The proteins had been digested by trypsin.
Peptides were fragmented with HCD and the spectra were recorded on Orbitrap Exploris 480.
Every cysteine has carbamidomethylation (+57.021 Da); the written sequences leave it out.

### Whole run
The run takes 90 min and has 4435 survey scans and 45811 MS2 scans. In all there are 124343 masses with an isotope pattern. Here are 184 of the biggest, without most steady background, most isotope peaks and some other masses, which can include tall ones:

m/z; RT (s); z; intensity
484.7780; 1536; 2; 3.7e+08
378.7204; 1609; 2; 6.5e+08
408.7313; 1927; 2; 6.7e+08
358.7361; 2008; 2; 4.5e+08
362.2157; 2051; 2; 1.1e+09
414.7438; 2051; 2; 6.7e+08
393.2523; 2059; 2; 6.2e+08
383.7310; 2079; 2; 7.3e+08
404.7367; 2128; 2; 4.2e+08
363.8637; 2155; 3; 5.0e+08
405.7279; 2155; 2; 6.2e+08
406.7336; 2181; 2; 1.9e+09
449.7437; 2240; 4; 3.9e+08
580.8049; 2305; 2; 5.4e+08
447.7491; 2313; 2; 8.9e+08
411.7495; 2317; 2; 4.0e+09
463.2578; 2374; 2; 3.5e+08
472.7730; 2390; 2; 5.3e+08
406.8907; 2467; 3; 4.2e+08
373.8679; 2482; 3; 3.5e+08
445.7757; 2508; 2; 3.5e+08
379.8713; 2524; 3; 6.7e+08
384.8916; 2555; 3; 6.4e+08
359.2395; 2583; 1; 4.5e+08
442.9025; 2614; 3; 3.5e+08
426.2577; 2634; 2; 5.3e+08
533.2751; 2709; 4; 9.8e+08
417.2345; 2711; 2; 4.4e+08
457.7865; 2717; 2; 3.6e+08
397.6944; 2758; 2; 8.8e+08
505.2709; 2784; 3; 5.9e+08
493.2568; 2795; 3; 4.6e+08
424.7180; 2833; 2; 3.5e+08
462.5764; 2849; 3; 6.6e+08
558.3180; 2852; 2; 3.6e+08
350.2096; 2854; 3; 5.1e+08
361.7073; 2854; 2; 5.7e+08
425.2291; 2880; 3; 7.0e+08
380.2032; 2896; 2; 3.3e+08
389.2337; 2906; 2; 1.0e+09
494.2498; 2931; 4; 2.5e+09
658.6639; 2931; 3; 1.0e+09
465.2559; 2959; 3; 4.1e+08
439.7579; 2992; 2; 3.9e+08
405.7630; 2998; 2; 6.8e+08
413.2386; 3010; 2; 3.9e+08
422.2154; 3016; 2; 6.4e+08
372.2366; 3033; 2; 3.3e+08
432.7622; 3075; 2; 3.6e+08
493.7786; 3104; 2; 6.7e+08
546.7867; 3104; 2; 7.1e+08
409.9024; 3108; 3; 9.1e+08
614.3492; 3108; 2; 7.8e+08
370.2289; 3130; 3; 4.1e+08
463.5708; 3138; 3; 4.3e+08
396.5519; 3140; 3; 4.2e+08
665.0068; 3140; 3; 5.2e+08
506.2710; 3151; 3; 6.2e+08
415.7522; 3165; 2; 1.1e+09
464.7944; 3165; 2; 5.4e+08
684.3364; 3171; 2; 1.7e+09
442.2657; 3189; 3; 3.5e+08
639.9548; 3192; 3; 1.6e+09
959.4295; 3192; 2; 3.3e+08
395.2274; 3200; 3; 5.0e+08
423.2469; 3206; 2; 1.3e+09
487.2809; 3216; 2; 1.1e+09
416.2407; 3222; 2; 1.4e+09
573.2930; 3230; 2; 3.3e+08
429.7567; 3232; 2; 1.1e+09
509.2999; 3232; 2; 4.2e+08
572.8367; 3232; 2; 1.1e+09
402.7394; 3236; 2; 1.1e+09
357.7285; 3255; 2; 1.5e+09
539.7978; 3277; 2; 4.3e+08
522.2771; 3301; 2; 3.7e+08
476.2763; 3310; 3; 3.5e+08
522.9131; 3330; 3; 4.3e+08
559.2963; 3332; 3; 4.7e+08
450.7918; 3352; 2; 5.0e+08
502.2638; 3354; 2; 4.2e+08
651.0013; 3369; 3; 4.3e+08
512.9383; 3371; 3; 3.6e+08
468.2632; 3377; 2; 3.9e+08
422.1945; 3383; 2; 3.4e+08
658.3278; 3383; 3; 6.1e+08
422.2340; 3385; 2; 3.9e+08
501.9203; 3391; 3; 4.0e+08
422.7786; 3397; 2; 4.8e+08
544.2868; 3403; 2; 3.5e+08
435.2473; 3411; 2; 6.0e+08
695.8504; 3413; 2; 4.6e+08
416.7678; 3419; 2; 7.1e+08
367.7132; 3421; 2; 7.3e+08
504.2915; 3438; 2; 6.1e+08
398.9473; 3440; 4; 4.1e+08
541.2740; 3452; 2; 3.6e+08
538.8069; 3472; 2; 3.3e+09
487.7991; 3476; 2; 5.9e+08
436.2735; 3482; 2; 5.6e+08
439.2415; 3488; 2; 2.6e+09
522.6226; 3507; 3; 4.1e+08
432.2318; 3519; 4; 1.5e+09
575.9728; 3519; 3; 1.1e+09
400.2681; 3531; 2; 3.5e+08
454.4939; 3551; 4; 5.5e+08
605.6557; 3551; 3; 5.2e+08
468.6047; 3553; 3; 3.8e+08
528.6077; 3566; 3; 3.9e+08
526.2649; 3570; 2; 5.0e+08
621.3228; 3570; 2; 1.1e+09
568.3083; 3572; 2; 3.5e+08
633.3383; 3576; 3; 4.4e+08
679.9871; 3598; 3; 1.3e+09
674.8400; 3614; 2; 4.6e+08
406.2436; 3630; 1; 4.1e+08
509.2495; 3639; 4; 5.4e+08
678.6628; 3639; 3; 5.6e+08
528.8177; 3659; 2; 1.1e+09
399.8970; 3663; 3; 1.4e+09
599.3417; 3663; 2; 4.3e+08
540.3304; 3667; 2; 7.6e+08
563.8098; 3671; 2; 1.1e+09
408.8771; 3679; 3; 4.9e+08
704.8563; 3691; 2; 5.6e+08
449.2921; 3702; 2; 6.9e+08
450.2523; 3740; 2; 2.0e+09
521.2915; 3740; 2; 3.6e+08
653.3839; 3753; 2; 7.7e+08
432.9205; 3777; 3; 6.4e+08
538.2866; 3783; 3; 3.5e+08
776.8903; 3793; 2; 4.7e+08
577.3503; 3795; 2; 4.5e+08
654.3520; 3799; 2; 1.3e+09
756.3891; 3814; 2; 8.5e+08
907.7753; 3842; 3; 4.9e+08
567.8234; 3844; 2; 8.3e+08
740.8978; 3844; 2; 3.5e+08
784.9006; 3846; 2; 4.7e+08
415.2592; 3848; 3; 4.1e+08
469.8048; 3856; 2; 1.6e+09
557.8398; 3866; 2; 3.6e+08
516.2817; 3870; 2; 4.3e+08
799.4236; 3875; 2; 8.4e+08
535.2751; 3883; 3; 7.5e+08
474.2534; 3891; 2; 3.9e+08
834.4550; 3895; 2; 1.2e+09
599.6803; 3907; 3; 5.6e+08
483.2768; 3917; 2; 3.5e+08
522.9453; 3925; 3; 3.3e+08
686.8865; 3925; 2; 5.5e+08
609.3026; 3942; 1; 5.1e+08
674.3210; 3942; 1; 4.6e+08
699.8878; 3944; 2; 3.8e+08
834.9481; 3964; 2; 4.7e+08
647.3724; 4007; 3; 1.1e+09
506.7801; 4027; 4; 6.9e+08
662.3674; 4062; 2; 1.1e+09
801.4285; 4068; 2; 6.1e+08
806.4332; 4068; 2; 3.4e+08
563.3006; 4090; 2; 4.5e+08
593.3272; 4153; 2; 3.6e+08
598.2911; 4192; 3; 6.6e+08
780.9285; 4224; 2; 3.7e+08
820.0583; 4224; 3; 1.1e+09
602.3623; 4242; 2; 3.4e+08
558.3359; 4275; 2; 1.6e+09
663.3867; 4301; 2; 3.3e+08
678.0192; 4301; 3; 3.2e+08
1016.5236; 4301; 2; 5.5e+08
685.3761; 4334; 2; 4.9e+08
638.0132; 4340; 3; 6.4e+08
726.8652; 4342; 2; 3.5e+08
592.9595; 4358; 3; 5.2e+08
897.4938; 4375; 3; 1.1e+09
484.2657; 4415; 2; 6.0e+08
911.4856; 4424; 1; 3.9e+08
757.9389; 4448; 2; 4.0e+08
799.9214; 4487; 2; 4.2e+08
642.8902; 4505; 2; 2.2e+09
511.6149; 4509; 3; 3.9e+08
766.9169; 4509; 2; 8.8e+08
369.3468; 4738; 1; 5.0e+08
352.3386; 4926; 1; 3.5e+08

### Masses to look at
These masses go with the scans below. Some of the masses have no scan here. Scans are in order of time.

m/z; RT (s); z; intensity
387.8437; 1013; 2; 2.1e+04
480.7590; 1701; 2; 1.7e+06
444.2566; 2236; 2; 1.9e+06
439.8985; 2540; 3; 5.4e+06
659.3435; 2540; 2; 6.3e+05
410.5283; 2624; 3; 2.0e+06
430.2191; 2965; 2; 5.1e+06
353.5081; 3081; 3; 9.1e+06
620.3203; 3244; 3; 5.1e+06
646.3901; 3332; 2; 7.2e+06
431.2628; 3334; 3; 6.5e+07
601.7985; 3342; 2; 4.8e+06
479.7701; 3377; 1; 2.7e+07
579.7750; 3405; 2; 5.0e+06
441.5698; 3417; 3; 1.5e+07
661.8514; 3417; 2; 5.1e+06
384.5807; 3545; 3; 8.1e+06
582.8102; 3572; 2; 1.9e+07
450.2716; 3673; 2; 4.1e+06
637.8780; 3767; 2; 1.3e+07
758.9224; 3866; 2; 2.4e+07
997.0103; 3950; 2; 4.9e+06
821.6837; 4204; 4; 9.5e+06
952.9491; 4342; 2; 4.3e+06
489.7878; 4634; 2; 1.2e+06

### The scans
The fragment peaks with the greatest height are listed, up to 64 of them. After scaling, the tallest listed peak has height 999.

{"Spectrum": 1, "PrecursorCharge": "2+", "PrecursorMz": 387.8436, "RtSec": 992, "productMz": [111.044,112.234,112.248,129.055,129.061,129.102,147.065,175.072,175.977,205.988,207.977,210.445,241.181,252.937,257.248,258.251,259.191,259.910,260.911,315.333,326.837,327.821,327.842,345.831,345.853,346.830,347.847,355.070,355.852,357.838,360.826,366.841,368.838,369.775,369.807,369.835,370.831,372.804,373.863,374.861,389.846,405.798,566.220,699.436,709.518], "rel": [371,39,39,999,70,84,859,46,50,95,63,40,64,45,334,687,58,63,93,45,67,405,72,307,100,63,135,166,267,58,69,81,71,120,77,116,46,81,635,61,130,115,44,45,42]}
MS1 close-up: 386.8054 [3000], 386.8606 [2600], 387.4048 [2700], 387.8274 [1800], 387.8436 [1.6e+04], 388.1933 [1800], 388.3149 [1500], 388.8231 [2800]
Peptide call: unidentified

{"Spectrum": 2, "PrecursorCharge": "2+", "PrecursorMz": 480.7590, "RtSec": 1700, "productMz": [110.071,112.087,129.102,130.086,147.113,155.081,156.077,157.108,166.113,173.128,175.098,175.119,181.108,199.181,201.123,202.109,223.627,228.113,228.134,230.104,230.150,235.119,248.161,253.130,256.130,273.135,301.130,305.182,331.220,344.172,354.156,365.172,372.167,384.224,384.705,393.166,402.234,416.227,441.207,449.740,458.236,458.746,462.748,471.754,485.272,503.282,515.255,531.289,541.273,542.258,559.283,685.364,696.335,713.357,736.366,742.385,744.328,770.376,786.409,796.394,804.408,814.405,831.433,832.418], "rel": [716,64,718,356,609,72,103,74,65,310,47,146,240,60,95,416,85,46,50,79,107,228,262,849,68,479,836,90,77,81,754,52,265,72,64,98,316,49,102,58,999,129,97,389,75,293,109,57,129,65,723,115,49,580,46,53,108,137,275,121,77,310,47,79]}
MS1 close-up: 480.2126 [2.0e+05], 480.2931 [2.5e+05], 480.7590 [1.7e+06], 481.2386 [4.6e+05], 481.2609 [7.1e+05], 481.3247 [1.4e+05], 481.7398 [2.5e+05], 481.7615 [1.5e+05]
Peptide call: RSVDTPGTK, 99%
Labelled peaks: 112.087 (Imm-R-17); 129.102 (y1-18); 130.086 (y1-17); 147.113 (y1); 155.081 (int(PG)); 230.150 (y2-18); 248.161 (y2); 256.130 (int(TPG)); 305.182 (y3); 384.224 (y4-18); 402.234 (y4); 441.207 (b4-17); 458.236 (b4); 471.754 (p-18(2+)); 485.272 (y5-18); 503.282 (y5); 531.289 (a5); 541.273 (b5-18); 542.258 (b5-17); 559.283 (b5); 685.364 (a7); 696.335 (b7-17); 713.357 (b7); 786.409 (a8); 796.394 (b8-18); 804.408 (y8); 814.405 (b8)

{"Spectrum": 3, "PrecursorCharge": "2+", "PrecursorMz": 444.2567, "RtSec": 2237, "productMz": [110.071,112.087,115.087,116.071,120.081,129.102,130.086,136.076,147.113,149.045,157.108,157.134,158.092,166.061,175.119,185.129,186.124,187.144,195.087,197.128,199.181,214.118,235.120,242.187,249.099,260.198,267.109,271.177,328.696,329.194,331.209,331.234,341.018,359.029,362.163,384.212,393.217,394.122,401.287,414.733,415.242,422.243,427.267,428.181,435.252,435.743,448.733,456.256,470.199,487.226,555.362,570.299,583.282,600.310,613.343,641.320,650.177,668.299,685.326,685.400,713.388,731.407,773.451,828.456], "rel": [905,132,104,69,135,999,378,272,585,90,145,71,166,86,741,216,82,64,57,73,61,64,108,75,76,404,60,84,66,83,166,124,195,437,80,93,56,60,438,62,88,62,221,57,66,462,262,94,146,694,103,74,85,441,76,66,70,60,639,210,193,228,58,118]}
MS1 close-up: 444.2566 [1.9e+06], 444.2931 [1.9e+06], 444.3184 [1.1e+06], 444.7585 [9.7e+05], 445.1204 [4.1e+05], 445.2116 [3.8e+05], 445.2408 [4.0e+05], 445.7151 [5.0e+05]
Peptide call: RGTGDLIR, 90%
Labelled peaks: 112.087 (Imm-R-17); 157.108 (y1-18); 158.092 (y1-17); 175.119 (y1); 271.177 (y2-17); 401.287 (y3); 435.252 (p-18(2+)); 435.743 (p-17(2+)); 470.199 (b5-17); 487.226 (b5); 583.282 (b6-17); 600.310 (b6); 685.400 (a7); 713.388 (b7); 731.407 (y7)

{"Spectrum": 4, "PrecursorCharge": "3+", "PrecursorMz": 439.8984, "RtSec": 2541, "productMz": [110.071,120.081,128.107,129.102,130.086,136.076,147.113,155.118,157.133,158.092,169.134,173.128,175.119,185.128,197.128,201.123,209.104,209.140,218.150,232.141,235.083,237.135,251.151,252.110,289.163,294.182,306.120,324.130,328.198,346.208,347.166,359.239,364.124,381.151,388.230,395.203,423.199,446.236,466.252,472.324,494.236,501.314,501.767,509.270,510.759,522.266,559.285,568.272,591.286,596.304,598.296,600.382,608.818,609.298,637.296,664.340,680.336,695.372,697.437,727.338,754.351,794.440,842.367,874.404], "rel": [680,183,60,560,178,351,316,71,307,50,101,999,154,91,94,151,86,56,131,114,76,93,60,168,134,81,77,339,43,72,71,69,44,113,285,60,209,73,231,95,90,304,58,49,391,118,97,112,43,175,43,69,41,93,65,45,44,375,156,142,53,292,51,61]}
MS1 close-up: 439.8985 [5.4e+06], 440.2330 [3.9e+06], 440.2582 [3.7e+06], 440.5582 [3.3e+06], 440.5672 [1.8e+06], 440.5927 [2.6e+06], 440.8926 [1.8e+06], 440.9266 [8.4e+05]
Peptide call: TVDAHVVSYQAK, 99%
Labelled peaks: 110.071 (Imm-H); 129.102 (y1-18); 130.086 (y1-17); 136.076 (Imm-Y); 147.113 (y1); 173.128 (a2); 201.123 (b2); 209.104 (int(AH)); 209.140 (int(HV-28)); 218.150 (y2); 237.135 (int(HV)); 324.130 (int(DAH)); 328.198 (y3-18); 346.208 (y3); 423.199 (int(VDAH)); 466.252 (y8(2+)); 501.767 (y9(2+)); 509.270 (y4); 559.285 (y10(2+)); 596.304 (y5); 608.818 (y11(2+)); 695.372 (y6); 794.440 (y7)

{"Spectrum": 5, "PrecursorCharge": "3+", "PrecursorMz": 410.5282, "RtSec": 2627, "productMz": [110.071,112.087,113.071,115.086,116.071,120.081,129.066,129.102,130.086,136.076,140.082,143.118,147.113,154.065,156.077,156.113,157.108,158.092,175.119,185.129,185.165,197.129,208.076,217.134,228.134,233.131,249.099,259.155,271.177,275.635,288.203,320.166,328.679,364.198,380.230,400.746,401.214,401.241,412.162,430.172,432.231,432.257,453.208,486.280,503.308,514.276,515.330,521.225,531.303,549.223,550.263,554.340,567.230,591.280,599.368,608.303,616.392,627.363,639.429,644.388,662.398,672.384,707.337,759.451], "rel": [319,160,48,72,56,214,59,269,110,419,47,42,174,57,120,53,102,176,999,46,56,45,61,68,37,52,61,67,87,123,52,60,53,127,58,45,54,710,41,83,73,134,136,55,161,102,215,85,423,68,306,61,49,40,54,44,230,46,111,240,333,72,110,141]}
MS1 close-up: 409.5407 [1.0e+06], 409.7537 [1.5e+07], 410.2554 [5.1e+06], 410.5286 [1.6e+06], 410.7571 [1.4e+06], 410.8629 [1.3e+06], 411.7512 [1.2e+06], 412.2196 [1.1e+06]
Peptide call: EHYHLPYDR, 99%
Labelled peaks: 110.071 (Imm-H); 112.087 (Imm-R-17); 136.076 (Imm-Y); 157.108 (y1-18); 158.092 (y1-17); 175.119 (y1); 249.099 (b2-18); 275.635 (y4(2+)); 412.162 (b3-18); 430.172 (b3); 453.208 (y3); 549.223 (b4-18); 550.263 (y4); 567.230 (b4)
Another precursor seems to contribute: RFGAVLR (2+, m/z 409.75): 288.203 (y2); 515.330 (y5); 531.303 (b5); 644.388 (b6); 662.398 (y6)

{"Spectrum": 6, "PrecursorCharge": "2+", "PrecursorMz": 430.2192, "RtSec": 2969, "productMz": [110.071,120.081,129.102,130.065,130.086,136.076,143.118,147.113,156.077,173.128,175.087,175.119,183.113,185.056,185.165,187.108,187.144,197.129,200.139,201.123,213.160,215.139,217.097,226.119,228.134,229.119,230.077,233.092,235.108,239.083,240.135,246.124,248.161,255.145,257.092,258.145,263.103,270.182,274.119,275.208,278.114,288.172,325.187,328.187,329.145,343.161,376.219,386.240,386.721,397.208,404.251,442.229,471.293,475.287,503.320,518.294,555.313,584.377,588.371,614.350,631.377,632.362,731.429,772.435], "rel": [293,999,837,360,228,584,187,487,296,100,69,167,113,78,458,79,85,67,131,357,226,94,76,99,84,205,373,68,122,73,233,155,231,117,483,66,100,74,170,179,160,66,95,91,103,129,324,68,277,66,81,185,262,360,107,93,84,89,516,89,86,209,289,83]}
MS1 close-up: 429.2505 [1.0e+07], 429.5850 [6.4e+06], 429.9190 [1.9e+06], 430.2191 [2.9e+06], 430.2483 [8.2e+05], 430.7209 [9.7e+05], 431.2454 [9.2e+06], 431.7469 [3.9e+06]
Peptide call: no confident match

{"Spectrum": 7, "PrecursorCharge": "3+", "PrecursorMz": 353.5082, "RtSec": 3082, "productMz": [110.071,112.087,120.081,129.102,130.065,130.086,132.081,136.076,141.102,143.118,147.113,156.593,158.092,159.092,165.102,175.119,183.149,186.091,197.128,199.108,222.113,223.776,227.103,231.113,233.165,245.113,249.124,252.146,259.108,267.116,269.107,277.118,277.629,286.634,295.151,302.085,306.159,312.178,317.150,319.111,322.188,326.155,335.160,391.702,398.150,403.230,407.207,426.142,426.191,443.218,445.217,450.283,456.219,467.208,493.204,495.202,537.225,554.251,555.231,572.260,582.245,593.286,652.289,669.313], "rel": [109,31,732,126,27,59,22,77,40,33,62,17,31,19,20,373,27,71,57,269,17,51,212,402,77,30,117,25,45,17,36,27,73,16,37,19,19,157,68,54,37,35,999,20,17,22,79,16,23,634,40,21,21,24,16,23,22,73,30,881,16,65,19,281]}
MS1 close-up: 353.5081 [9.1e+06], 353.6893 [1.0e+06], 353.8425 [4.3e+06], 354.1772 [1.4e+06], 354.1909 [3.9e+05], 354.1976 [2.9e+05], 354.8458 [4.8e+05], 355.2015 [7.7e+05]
Peptide call: EFLPEMHR, 99%
Labelled peaks: 110.071 (Imm-H); 112.087 (Imm-R-17); 120.081 (Imm-F); 156.593 (y2(2+)); 158.092 (y1-17); 175.119 (y1); 199.108 (int(PE-28)); 222.113 (y3(2+)); 223.776 (y5(3+)); 227.103 (int(PE)); 249.124 (a2); 259.108 (b2-18); 269.107 (int(MH)); 277.118 (b2); 277.629 (y4-18(2+)); 286.634 (y4(2+)); 295.151 (y2-17); 312.178 (y2); 326.155 (y5-18(2+)); 335.160 (y5(2+)); 391.702 (y6(2+)); 398.150 (int(EMH)); 426.191 (y3-17); 443.218 (y3); 495.202 (int(PEMH)); 554.251 (y4-18); 555.231 (y4-17); 572.260 (y4); 652.289 (y5-17); 669.313 (y5)

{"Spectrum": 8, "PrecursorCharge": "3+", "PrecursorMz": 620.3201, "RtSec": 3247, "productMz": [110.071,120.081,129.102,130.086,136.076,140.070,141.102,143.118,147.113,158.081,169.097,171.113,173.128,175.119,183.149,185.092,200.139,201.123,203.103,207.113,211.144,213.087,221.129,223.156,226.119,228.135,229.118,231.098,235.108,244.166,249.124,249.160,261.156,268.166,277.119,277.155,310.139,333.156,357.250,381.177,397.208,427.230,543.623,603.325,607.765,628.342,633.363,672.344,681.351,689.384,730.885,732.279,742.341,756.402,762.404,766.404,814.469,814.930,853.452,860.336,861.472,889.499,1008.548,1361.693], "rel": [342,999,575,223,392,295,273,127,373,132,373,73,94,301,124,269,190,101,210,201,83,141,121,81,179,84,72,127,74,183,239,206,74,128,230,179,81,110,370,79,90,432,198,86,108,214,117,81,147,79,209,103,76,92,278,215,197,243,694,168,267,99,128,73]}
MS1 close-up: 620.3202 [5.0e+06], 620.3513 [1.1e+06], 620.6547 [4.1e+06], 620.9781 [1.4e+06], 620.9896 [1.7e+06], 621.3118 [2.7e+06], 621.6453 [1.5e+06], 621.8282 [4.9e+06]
Peptide call: ETPAVEENKVEFEPIK, 99%
Labelled peaks: 120.081 (Imm-F); 129.102 (y1-18); 130.086 (y1-17); 147.113 (y1); 203.103 (a2); 213.087 (b2-18); 231.098 (b2); 268.166 (int(PAV)); 310.139 (b3-18); 357.250 (y3); 381.177 (b4-18); 397.208 (int(PAVE)); 543.623 (y14(3+)); 633.363 (y5); 672.344 (y11-18(2+)); 681.351 (y11(2+)); 730.885 (y12(2+)); 762.404 (y6); 766.404 (y13(2+)); 814.930 (y14(2+)); 861.472 (y7); 1361.693 (y11)
Another precursor seems to contribute: RDETDDQITVDAALATK (3+, m/z 621.31): 689.384 (y7); 732.279 (b6); 860.336 (b7); 889.499 (y9)

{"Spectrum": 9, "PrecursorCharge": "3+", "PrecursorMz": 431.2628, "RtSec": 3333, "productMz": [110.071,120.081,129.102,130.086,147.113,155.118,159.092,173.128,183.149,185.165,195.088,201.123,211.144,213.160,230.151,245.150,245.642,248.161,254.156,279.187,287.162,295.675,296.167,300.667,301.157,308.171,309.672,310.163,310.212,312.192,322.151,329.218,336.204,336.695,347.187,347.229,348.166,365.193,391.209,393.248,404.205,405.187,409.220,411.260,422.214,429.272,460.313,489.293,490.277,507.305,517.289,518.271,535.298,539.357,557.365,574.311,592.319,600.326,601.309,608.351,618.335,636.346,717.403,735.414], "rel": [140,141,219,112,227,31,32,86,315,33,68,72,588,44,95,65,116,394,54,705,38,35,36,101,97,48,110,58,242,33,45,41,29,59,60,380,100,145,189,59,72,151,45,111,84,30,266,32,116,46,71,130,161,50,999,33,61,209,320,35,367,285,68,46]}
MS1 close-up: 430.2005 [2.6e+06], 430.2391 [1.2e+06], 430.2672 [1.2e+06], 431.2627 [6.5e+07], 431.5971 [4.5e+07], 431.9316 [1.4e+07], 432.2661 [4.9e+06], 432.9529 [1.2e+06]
Peptide call: QVHGLTVPLVTK, 99%
Labelled peaks: 110.071 (Imm-H); 129.102 (y1-18); 130.086 (y1-17); 147.113 (y1); 173.128 (int(TV-28)); 183.149 (int(PL-28)); 185.165 (int(LV-28)); 195.088 (int(HG)); 201.123 (int(TV)); 211.144 (int(PL)); 213.160 (int(LV)); 230.151 (y2-18); 248.161 (y2); 279.187 (y5(2+)); 308.171 (int(HGL)); 309.672 (b6-18(2+)); 310.163 (b6-17(2+)); 310.212 (int(VPL)); 329.218 (y3-18); 347.229 (y3); 348.166 (b3-17); 365.193 (b3); 404.205 (b4-18); 405.187 (b4-17); 409.220 (int(HGLT)); 411.260 (int(LTVP)); 422.214 (b4); 460.313 (y4); 507.305 (a5); 517.289 (b5-18); 518.271 (b5-17); 535.298 (b5); 539.357 (y5-18); 557.365 (y5); 608.351 (a6); 618.335 (b6-18); 636.346 (b6); 717.403 (b7-18); 735.414 (b7)

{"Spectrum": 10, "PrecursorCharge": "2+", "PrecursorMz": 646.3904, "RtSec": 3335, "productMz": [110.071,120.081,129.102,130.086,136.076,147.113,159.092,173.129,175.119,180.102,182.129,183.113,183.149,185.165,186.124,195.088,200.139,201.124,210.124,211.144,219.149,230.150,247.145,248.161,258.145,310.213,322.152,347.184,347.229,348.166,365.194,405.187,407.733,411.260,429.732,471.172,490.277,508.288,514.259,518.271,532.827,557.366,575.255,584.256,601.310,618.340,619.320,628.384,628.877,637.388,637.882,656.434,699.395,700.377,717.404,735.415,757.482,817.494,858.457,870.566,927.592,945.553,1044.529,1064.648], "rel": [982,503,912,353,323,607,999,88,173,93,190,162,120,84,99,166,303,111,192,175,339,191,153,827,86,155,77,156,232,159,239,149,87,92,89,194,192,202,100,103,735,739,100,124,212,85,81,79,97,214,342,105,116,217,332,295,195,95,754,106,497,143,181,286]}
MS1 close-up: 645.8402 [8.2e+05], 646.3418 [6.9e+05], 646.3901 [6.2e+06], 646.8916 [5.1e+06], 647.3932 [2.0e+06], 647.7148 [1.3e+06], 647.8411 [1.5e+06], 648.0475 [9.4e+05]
Same neutral mass as scan 9, at another charge and at about the same time. The peaks in common include scan 9's b3, b7, y1, y2, y3 and y5.
Peptide call: QVHGLTVPLVTK, 99%
Labelled peaks: 110.071 (Imm-H); 129.102 (y1-18); 130.086 (y1-17); 147.113 (y1); 173.129 (int(TV-28)); 183.113 (int(TV-18)); 183.149 (int(PL-28)); 195.088 (int(HG)); 200.139 (a2); 201.124 (int(TV)); 210.124 (b2-18); 211.144 (int(PL)); 230.150 (y2-18); 248.161 (y2); 310.213 (int(VPL)); 347.184 (b3-18); 347.229 (y3); 348.166 (b3-17); 365.194 (b3); 405.187 (b4-17); 407.733 (b8-18(2+)); 411.260 (int(LTVP)); 518.271 (b5-17); 532.827 (y10(2+)); 557.366 (y5); 618.340 (b6-18); 619.320 (b6-17); 637.388 (p-18(2+)); 637.882 (p-17(2+)); 656.434 (y6); 717.404 (b7-18); 735.415 (b7); 757.482 (y7); 870.566 (y8); 927.592 (y9); 945.553 (b9); 1064.648 (y10)

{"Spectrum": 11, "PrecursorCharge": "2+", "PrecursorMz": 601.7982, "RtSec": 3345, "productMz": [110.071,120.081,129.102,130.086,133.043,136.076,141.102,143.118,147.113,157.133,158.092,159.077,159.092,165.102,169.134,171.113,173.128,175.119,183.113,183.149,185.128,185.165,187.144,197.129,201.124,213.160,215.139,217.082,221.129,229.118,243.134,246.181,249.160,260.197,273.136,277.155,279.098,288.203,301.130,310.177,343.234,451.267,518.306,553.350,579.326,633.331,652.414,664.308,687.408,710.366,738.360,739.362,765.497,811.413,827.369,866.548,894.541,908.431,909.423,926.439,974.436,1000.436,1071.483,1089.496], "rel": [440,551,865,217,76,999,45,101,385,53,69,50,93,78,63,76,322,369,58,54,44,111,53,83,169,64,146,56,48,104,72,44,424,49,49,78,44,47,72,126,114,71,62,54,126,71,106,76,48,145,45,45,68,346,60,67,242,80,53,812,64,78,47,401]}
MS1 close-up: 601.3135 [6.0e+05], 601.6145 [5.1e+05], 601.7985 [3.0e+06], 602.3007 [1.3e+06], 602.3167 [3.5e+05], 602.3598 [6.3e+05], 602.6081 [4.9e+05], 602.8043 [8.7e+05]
Peptide call: IYDTMQYIR, 99%
Labelled peaks: 136.076 (Imm-Y); 158.092 (y1-17); 175.119 (y1); 217.082 (int(DT)); 249.160 (a2); 277.155 (b2); 279.098 (int(YD)); 288.203 (y2); 451.267 (y3); 579.326 (y4); 710.366 (y5); 811.413 (y6); 908.431 (y7-18); 909.423 (y7-17); 926.439 (y7); 1089.496 (y8)

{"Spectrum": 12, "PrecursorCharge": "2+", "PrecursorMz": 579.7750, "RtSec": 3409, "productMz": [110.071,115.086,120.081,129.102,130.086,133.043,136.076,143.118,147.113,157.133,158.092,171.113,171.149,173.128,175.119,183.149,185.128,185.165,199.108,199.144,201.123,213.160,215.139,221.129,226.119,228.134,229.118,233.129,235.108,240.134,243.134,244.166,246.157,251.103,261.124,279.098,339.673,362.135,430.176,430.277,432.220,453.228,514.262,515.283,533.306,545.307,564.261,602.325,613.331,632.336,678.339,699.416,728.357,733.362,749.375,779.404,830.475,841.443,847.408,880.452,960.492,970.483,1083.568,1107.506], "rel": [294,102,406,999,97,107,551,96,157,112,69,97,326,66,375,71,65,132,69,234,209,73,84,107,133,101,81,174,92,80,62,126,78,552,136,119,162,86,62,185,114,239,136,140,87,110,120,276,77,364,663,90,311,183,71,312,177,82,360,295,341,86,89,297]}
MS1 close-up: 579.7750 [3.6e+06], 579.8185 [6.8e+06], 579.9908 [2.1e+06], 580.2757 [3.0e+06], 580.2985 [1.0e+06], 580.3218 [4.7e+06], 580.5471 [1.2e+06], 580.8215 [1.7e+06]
Peptide call: DYTFSDAALR, 95%
Labelled peaks: 120.081 (Imm-F); 136.076 (Imm-Y); 158.092 (y1-17); 175.119 (y1); 251.103 (a2); 279.098 (b2); 362.135 (b3-18); 430.277 (y4); 432.220 (y8-17(2+)); 545.307 (y5); 632.336 (y6); 779.404 (y7); 880.452 (y8)
Another precursor seems to contribute: VVINMGIGEAR (2+, m/z 579.82): 199.144 (b2); 246.157 (y2); 602.325 (y6); 733.362 (y7); 847.408 (y8); 960.492 (y9)

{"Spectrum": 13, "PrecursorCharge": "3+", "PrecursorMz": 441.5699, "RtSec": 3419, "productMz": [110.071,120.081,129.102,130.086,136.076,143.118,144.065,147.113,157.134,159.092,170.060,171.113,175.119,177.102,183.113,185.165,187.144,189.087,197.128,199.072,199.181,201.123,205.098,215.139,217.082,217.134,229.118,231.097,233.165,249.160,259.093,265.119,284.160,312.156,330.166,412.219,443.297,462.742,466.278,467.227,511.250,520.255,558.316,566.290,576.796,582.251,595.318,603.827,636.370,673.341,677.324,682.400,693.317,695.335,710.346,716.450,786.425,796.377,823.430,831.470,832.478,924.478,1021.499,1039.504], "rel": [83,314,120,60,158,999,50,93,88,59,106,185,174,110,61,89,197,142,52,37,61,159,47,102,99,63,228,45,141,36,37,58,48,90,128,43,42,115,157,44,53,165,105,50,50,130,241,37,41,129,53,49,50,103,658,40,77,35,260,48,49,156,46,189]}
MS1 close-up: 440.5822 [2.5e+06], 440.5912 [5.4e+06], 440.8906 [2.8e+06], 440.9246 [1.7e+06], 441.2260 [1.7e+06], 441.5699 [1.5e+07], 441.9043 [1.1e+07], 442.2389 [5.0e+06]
Peptide call: GLIDTIDEYRK, 99%
Labelled peaks: 129.102 (y1-18); 130.086 (y1-17); 136.076 (Imm-Y); 143.118 (a2); 147.113 (y1); 171.113 (b2); 187.144 (int(TI-28)); 189.087 (int(DT-28)); 197.128 (int(TI-18)); 199.072 (int(DT-18)); 201.123 (int(ID-28)); 215.139 (int(TI)); 217.082 (int(DT)); 229.118 (int(ID)); 312.156 (int(IDT-18)); 330.166 (int(IDT)); 412.219 (y6(2+)); 462.742 (y7(2+)); 466.278 (y3); 511.250 (y8-18(2+)); 520.255 (y8(2+)); 576.796 (y9(2+)); 595.318 (y4); 693.317 (y5-17); 710.346 (y5); 823.430 (y6); 924.478 (y7); 1021.499 (y8-18); 1039.504 (y8)

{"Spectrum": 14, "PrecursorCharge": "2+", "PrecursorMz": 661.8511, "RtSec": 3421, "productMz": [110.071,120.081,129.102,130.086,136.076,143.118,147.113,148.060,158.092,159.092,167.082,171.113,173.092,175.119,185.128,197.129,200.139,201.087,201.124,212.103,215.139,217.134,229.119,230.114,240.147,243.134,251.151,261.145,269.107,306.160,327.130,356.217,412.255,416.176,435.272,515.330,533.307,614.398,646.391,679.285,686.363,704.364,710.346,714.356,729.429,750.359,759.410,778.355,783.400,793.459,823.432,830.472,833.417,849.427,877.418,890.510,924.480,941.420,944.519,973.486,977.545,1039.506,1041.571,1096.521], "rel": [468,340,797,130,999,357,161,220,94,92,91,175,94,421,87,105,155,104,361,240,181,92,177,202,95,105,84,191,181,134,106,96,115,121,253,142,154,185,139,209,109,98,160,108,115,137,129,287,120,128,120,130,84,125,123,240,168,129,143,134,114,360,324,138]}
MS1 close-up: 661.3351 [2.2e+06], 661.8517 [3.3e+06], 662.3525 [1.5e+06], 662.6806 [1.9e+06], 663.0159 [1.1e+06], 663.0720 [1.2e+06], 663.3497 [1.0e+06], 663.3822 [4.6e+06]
Same neutral mass as scan 13, in a different charge state and at about the same time. Shared peaks include that scan's b2, y1, y5, y6, y7 and y8.
Peptide call: GLIDTIDEYRK, 99%
Labelled peaks: 129.102 (y1-18); 130.086 (y1-17); 136.076 (Imm-Y); 143.118 (a2); 147.113 (y1); 171.113 (b2); 710.346 (y5); 823.432 (y6); 924.480 (y7); 1039.506 (y8)

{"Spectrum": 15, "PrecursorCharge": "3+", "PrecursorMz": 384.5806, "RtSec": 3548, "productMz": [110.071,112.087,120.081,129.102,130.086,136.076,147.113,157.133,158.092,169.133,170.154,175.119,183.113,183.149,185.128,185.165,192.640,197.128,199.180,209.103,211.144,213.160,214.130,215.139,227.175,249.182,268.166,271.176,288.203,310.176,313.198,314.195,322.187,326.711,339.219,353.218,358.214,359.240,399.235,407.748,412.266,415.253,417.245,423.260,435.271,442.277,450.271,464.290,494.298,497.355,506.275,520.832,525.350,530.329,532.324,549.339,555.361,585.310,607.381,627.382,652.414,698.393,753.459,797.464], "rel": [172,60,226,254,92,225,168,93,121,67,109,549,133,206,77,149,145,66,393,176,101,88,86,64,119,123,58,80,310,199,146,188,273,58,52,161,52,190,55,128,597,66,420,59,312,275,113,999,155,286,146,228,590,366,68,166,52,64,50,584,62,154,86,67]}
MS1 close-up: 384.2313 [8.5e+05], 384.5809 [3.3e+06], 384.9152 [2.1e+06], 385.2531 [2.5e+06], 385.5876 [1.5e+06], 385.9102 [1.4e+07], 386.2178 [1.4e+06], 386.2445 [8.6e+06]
Peptide call: GRVVLPIELR, 99%
Labelled peaks: 112.087 (Imm-R-17); 158.092 (y1-17); 175.119 (y1); 214.130 (b2); 271.176 (y2-17); 288.203 (y2); 313.198 (b3); 314.195 (y5(2+)); 359.240 (b7-18(2+)); 399.235 (y3-18); 412.266 (b4); 417.245 (y3); 497.355 (a5); 525.350 (b5); 530.329 (y4); 627.382 (y5)

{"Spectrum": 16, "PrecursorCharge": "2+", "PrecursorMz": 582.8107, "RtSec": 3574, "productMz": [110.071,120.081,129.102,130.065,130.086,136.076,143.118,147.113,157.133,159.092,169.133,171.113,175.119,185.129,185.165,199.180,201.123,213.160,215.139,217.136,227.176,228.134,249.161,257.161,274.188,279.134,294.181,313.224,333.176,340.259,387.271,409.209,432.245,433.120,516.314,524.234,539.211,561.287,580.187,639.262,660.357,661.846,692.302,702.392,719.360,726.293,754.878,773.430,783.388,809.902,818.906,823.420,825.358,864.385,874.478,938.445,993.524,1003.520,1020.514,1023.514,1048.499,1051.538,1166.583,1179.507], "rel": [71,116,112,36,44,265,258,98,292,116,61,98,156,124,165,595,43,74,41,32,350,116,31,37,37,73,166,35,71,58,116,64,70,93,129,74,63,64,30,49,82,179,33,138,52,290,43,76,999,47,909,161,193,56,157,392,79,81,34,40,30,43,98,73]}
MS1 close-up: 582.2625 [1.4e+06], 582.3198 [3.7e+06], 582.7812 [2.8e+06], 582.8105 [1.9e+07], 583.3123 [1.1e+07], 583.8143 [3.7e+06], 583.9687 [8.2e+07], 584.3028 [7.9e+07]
Peptide call: IILVSDDDFK, 99%
Labelled peaks: 120.081 (Imm-F); 129.102 (y1-18); 130.086 (y1-17); 147.113 (y1); 199.180 (a2); 227.176 (b2); 294.181 (y2); 340.259 (b3); 409.209 (y3); 433.120 (int(SDDD)); 524.234 (y4); 639.262 (y5); 726.293 (y6); 825.358 (y7); 938.445 (y8); 1051.538 (y9)
Another precursor seems to contribute: GLGLYVEVGEK (2+, m/z 582.32): 171.113 (b2); 228.134 (b3); 333.176 (y3); 432.245 (y4); 561.287 (y5); 660.357 (y6); 823.420 (y7); 993.524 (y9)

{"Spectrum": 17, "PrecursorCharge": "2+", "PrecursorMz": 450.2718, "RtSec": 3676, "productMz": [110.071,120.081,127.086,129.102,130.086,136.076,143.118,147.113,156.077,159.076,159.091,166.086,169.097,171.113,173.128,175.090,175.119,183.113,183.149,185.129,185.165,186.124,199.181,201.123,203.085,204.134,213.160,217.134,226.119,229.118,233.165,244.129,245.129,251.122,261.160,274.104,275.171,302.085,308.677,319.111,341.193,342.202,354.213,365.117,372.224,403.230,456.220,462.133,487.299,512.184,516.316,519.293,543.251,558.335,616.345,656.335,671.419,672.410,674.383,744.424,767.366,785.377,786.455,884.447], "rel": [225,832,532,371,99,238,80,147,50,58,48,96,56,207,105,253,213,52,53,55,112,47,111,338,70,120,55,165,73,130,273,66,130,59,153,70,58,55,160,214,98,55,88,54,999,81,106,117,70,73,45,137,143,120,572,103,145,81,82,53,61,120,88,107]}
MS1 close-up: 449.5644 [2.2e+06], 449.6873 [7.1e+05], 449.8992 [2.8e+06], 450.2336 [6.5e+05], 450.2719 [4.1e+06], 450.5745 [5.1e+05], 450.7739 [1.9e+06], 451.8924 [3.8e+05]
Peptide call: LGLPFPAGK, 99%
Labelled peaks: 120.081 (Imm-F); 129.102 (y1-18); 130.086 (y1-17); 143.118 (a2); 147.113 (y1); 171.113 (b2); 186.124 (y2-18); 204.134 (y2); 226.119 (int(PAG)); 275.171 (y3); 308.677 (y6(2+)); 354.213 (y4-18); 372.224 (y4); 519.293 (y5); 616.345 (y6); 786.455 (y8)

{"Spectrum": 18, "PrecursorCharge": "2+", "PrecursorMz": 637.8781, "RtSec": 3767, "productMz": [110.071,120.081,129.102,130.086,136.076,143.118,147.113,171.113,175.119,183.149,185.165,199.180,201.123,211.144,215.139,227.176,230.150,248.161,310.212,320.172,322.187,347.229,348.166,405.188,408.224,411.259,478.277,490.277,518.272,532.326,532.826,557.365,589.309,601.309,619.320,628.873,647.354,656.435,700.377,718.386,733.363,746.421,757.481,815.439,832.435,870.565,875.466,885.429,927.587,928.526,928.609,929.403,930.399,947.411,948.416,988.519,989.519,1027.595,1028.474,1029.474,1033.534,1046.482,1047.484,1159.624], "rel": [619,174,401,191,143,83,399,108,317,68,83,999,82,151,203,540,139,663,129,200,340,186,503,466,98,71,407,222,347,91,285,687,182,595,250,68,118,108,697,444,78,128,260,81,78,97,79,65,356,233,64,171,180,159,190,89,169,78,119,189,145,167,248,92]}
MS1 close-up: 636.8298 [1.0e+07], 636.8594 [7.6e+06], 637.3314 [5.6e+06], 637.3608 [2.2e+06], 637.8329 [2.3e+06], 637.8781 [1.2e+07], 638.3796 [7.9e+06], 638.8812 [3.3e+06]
Against scan 10, this peptide measures about 17.02 Da lighter. Recurring here: that scan's y2, y3, y5, y6, y7, y8, y9 and y10(2+). Moved by the same mass: scan 10's b3 to 348.166, b7 to 718.386, b9 to 928.526.
Peptide call: [Gln->pyro-Glu]-QVHGLTVPLVTK, 99%
Labelled peaks: 110.071 (Imm-H); 129.102 (y1-18); 130.086 (y1-17); 143.118 (int(GL-28)); 147.113 (y1); 171.113 (int(GL)); 183.149 (int(PL-28)); 201.123 (int(TV)); 211.144 (int(PL)); 215.139 (int(LT)); 230.150 (y2-18); 248.161 (y2); 310.212 (int(VPL)); 320.172 (a3); 347.229 (y3); 348.166 (b3); 405.188 (b4); 408.224 (b8(2+)); 411.259 (int(LTVP)); 490.277 (a5); 518.272 (b5); 532.826 (y10(2+)); 557.365 (y5); 601.309 (b6-18); 619.320 (b6); 628.873 (p-18(2+)); 656.435 (y6); 700.377 (b7-18); 718.386 (b7); 757.481 (y7); 815.439 (b8); 870.565 (y8); 927.587 (y9); 928.526 (b9); 1027.595 (b10)

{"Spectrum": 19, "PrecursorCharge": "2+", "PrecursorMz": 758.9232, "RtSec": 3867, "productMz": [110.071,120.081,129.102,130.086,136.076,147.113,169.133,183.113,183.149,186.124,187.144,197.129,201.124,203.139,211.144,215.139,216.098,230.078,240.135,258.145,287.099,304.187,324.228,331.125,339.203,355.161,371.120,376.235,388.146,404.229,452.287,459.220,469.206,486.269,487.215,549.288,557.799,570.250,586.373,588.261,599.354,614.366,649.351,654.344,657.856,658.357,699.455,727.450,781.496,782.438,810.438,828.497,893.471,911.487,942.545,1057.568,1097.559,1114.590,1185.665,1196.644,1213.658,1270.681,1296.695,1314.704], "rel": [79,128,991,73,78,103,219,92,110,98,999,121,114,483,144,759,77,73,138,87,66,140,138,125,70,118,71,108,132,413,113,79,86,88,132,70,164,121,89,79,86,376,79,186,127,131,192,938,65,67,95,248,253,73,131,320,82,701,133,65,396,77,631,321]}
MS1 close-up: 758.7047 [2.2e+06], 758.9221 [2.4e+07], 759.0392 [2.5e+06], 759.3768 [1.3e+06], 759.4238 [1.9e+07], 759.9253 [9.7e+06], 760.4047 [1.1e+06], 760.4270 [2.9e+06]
Peptide call: KFGAPLITNDGVTIA, 99%
Labelled peaks: 120.081 (Imm-F); 183.113 (int(VT-18)); 183.149 (int(PL-28)); 187.144 (int(IT-28)); 197.129 (int(IT-18)); 201.124 (int(VT)); 203.139 (y2); 211.144 (int(PL)); 215.139 (int(IT)); 216.098 (int(TN)); 230.078 (int(ND)); 240.135 (int(GVT-18)); 258.145 (int(GVT)); 287.099 (int(NDG)); 304.187 (y3); 324.228 (int(PLI)); 331.125 (int(TND)); 339.203 (int(GAPL)); 376.235 (a4); 388.146 (int(TNDG)); 404.229 (b4); 549.288 (b11-17(2+)); 557.799 (b11(2+)); 586.373 (a6); 614.366 (b6); 654.344 (int(PLITND)); 657.856 (b13(2+)); 658.357 (b13(2+) iso1); 699.455 (a7); 727.450 (b7); 828.497 (b8); 942.545 (b9); 1057.568 (b10); 1097.559 (b11-17); 1114.590 (b11); 1185.665 (a12); 1213.658 (b12); 1296.695 (b13-18); 1314.704 (b13)

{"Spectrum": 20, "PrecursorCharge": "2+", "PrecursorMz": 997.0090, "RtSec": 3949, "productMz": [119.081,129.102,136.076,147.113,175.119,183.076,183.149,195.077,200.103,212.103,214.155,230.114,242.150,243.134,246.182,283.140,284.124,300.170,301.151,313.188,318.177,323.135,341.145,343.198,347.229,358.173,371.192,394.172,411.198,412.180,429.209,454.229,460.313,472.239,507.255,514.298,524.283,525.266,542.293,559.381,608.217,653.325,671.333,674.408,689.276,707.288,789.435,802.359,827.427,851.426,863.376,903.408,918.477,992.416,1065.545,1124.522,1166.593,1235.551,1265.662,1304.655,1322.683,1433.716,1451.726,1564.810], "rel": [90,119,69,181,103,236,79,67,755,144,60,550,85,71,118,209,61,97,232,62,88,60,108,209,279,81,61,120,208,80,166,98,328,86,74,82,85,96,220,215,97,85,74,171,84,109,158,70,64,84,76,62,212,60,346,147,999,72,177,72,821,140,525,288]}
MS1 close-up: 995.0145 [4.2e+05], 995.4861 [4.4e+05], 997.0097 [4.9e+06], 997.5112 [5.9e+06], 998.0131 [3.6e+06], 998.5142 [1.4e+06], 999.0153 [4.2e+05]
Peptide call: AQTQLEGVTFEDDVLTVK, 99%
Labelled peaks: 129.102 (y1-18); 147.113 (y1); 183.076 (b2-17); 200.103 (b2); 212.103 (int(QT-18)); 214.155 (int(QL-28)); 230.114 (int(QT)); 242.150 (int(QL)); 243.134 (int(LE)); 246.182 (y2); 283.140 (b3-18); 284.124 (b3-17); 301.151 (b3); 343.198 (int(TQL)); 347.229 (y3); 358.173 (int(QTQ)); 371.192 (int(QLE)); 411.198 (b4-18); 412.180 (b4-17); 429.209 (b4); 460.313 (y4); 472.239 (int(TQLE)); 514.298 (a5); 524.283 (b5-18); 525.266 (b5-17); 542.293 (b5); 559.381 (y5); 653.325 (b6-18); 671.333 (b6); 674.408 (y6); 789.435 (y7); 827.427 (b8); 918.477 (y8); 1065.545 (y9); 1166.593 (y10); 1265.662 (y11); 1322.683 (y12); 1433.716 (y13-18); 1451.726 (y13); 1564.810 (y14)

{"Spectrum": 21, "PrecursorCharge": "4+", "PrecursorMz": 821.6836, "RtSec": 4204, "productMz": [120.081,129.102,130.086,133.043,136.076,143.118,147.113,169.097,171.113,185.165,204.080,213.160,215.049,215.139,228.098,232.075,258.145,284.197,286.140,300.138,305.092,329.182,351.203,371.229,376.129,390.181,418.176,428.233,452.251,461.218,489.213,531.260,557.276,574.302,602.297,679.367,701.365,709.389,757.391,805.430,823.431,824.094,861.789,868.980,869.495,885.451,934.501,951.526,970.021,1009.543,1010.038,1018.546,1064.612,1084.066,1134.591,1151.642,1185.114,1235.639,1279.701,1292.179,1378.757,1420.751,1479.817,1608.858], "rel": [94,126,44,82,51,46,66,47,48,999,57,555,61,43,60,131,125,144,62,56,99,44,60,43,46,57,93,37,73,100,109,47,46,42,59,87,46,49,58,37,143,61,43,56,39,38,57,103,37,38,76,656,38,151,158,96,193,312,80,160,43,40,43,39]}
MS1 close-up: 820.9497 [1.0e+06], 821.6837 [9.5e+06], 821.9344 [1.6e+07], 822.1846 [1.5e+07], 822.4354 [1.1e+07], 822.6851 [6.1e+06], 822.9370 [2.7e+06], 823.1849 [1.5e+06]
Peptide call: IVACSGLLTTTMPAMKETVQSLKNSGLTGFK, 99%
Labelled peaks: 120.081 (Imm-F); 129.102 (y1-18); 130.086 (y1-17); 133.043 (Imm-C(cam)); 143.118 (int(VA-28)); 147.113 (y1); 169.097 (int(PA)); 171.113 (int(VA)); 185.165 (a2); 204.080 (int(AC-28)); 213.160 (b2); 215.139 (int(LT)); 232.075 (int(AC)); 258.145 (int(KE)); 284.197 (b3); 300.138 (int(MPA)); 305.092 (int(CSG)); 329.182 (int(TVQ)); 351.203 (y3); 371.229 (int(SGLL)); 376.129 (int(ACSG)); 418.176 (int(VACS)); 428.233 (int(PAMK)); 452.251 (y4); 531.260 (b5); 557.276 (int(PAMKE)); 679.367 (y19(3+)); 701.365 (b7); 709.389 (y7); 823.431 (y8); 824.094 (y23(3+)); 861.789 (y24(3+)); 868.980 (y16(2+)); 934.501 (y17(2+)); 951.526 (y9); 970.021 (y18(2+)); 1009.543 (y19-18(2+)); 1010.038 (y19-17(2+)); 1018.546 (y19(2+)); 1064.612 (y10); 1084.066 (y20(2+)); 1134.591 (y21(2+)); 1151.642 (y11); 1185.114 (y22(2+)); 1235.639 (y23(2+)); 1279.701 (y12); 1292.179 (y24(2+)); 1378.757 (y13); 1420.751 (y27(2+)); 1479.817 (y14); 1608.858 (y15)

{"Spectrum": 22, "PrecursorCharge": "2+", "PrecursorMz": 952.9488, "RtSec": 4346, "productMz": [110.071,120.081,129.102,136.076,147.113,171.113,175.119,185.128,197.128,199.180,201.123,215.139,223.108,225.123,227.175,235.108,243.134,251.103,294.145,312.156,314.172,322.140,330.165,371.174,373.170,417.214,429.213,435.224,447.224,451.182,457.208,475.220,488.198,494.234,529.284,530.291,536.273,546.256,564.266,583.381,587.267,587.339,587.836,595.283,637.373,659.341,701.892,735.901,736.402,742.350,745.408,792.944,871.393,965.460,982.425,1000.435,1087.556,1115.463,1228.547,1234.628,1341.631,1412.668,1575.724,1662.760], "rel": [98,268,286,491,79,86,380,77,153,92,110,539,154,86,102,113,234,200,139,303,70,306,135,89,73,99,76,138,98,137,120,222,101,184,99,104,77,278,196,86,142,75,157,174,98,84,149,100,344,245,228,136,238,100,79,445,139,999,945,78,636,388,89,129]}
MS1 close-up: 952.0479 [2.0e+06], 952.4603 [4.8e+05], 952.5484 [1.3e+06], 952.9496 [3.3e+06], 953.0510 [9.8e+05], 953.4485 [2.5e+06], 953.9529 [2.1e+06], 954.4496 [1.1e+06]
Peptide call: EISYALLDEEFTGFDR, 99%
Labelled peaks: 120.081 (Imm-F); 136.076 (Imm-Y); 175.119 (y1); 185.128 (int(AL)); 199.180 (int(LL-28)); 201.123 (int(IS)); 215.139 (a2); 223.108 (int(SY-28)); 225.123 (b2-18); 227.175 (int(LL)); 235.108 (int(YA)); 243.134 (b2); 251.103 (int(SY)); 312.156 (b3-18); 322.140 (int(SYA)); 330.165 (b3); 435.224 (int(ISYA)); 475.220 (b4-18); 494.234 (y4); 536.273 (a5); 546.256 (b5-18); 564.266 (b5); 595.283 (y5); 659.341 (b6-18); 742.350 (y6); 871.393 (y7); 982.425 (y8-18); 1000.435 (y8); 1115.463 (y9); 1228.547 (y10); 1341.631 (y11); 1412.668 (y12); 1575.724 (y13); 1662.760 (y14)

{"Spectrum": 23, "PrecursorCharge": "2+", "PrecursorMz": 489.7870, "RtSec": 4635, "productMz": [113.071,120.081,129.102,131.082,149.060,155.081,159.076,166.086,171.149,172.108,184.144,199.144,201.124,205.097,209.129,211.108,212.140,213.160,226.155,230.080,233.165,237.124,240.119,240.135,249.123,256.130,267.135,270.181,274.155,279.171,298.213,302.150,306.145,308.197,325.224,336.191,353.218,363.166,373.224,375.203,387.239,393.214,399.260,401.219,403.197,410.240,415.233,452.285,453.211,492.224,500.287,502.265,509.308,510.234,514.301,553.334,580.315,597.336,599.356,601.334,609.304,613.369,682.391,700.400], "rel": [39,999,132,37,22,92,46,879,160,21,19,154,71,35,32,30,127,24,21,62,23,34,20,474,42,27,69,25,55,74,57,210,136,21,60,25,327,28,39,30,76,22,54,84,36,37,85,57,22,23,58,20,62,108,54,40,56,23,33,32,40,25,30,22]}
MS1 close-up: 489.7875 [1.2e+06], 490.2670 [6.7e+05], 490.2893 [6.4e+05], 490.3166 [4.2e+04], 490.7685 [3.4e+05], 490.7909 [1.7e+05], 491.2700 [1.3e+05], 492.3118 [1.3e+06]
Peptide call: VVVTPGFLF, 99%
Labelled peaks: 120.081 (Imm-F); 155.081 (int(PG)); 166.086 (y1); 171.149 (a2); 199.144 (b2); 201.124 (int(VT)); 205.097 (int(GF)); 256.130 (int(TPG)); 279.171 (y2); 298.213 (b3); 302.150 (int(PGF)); 399.260 (b4); 403.197 (int(TPGF)); 415.233 (int(PGFL)); 553.334 (b6); 580.315 (y5); 682.391 (b7-18); 700.400 (b7)

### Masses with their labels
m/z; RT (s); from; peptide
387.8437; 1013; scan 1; no label
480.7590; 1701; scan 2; RSVDTPGTK
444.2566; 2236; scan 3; RGTGDLIR
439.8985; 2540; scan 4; TVDAHVVSYQAK
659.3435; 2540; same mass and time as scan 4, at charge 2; TVDAHVVSYQAK
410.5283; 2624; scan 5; EHYHLPYDR
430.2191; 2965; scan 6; no label
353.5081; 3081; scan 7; EFLPEMHR
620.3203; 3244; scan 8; ETPAVEENKVEFEPIK
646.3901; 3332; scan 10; QVHGLTVPLVTK
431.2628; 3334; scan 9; QVHGLTVPLVTK
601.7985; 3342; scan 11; IYDTMQYIR
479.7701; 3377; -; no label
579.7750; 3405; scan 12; DYTFSDAALR
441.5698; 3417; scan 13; GLIDTIDEYRK
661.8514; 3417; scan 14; GLIDTIDEYRK
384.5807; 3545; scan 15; GRVVLPIELR
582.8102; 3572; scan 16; IILVSDDDFK
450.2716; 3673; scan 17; LGLPFPAGK
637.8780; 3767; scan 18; [Gln->pyro-Glu]-QVHGLTVPLVTK
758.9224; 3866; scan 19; KFGAPLITNDGVTIA
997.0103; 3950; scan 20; AQTQLEGVTFEDDVLTVK
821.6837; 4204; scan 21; IVACSGLLTTTMPAMKETVQSLKNSGLTGFK
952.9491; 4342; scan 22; EISYALLDEEFTGFDR
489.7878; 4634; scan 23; VVVTPGFLF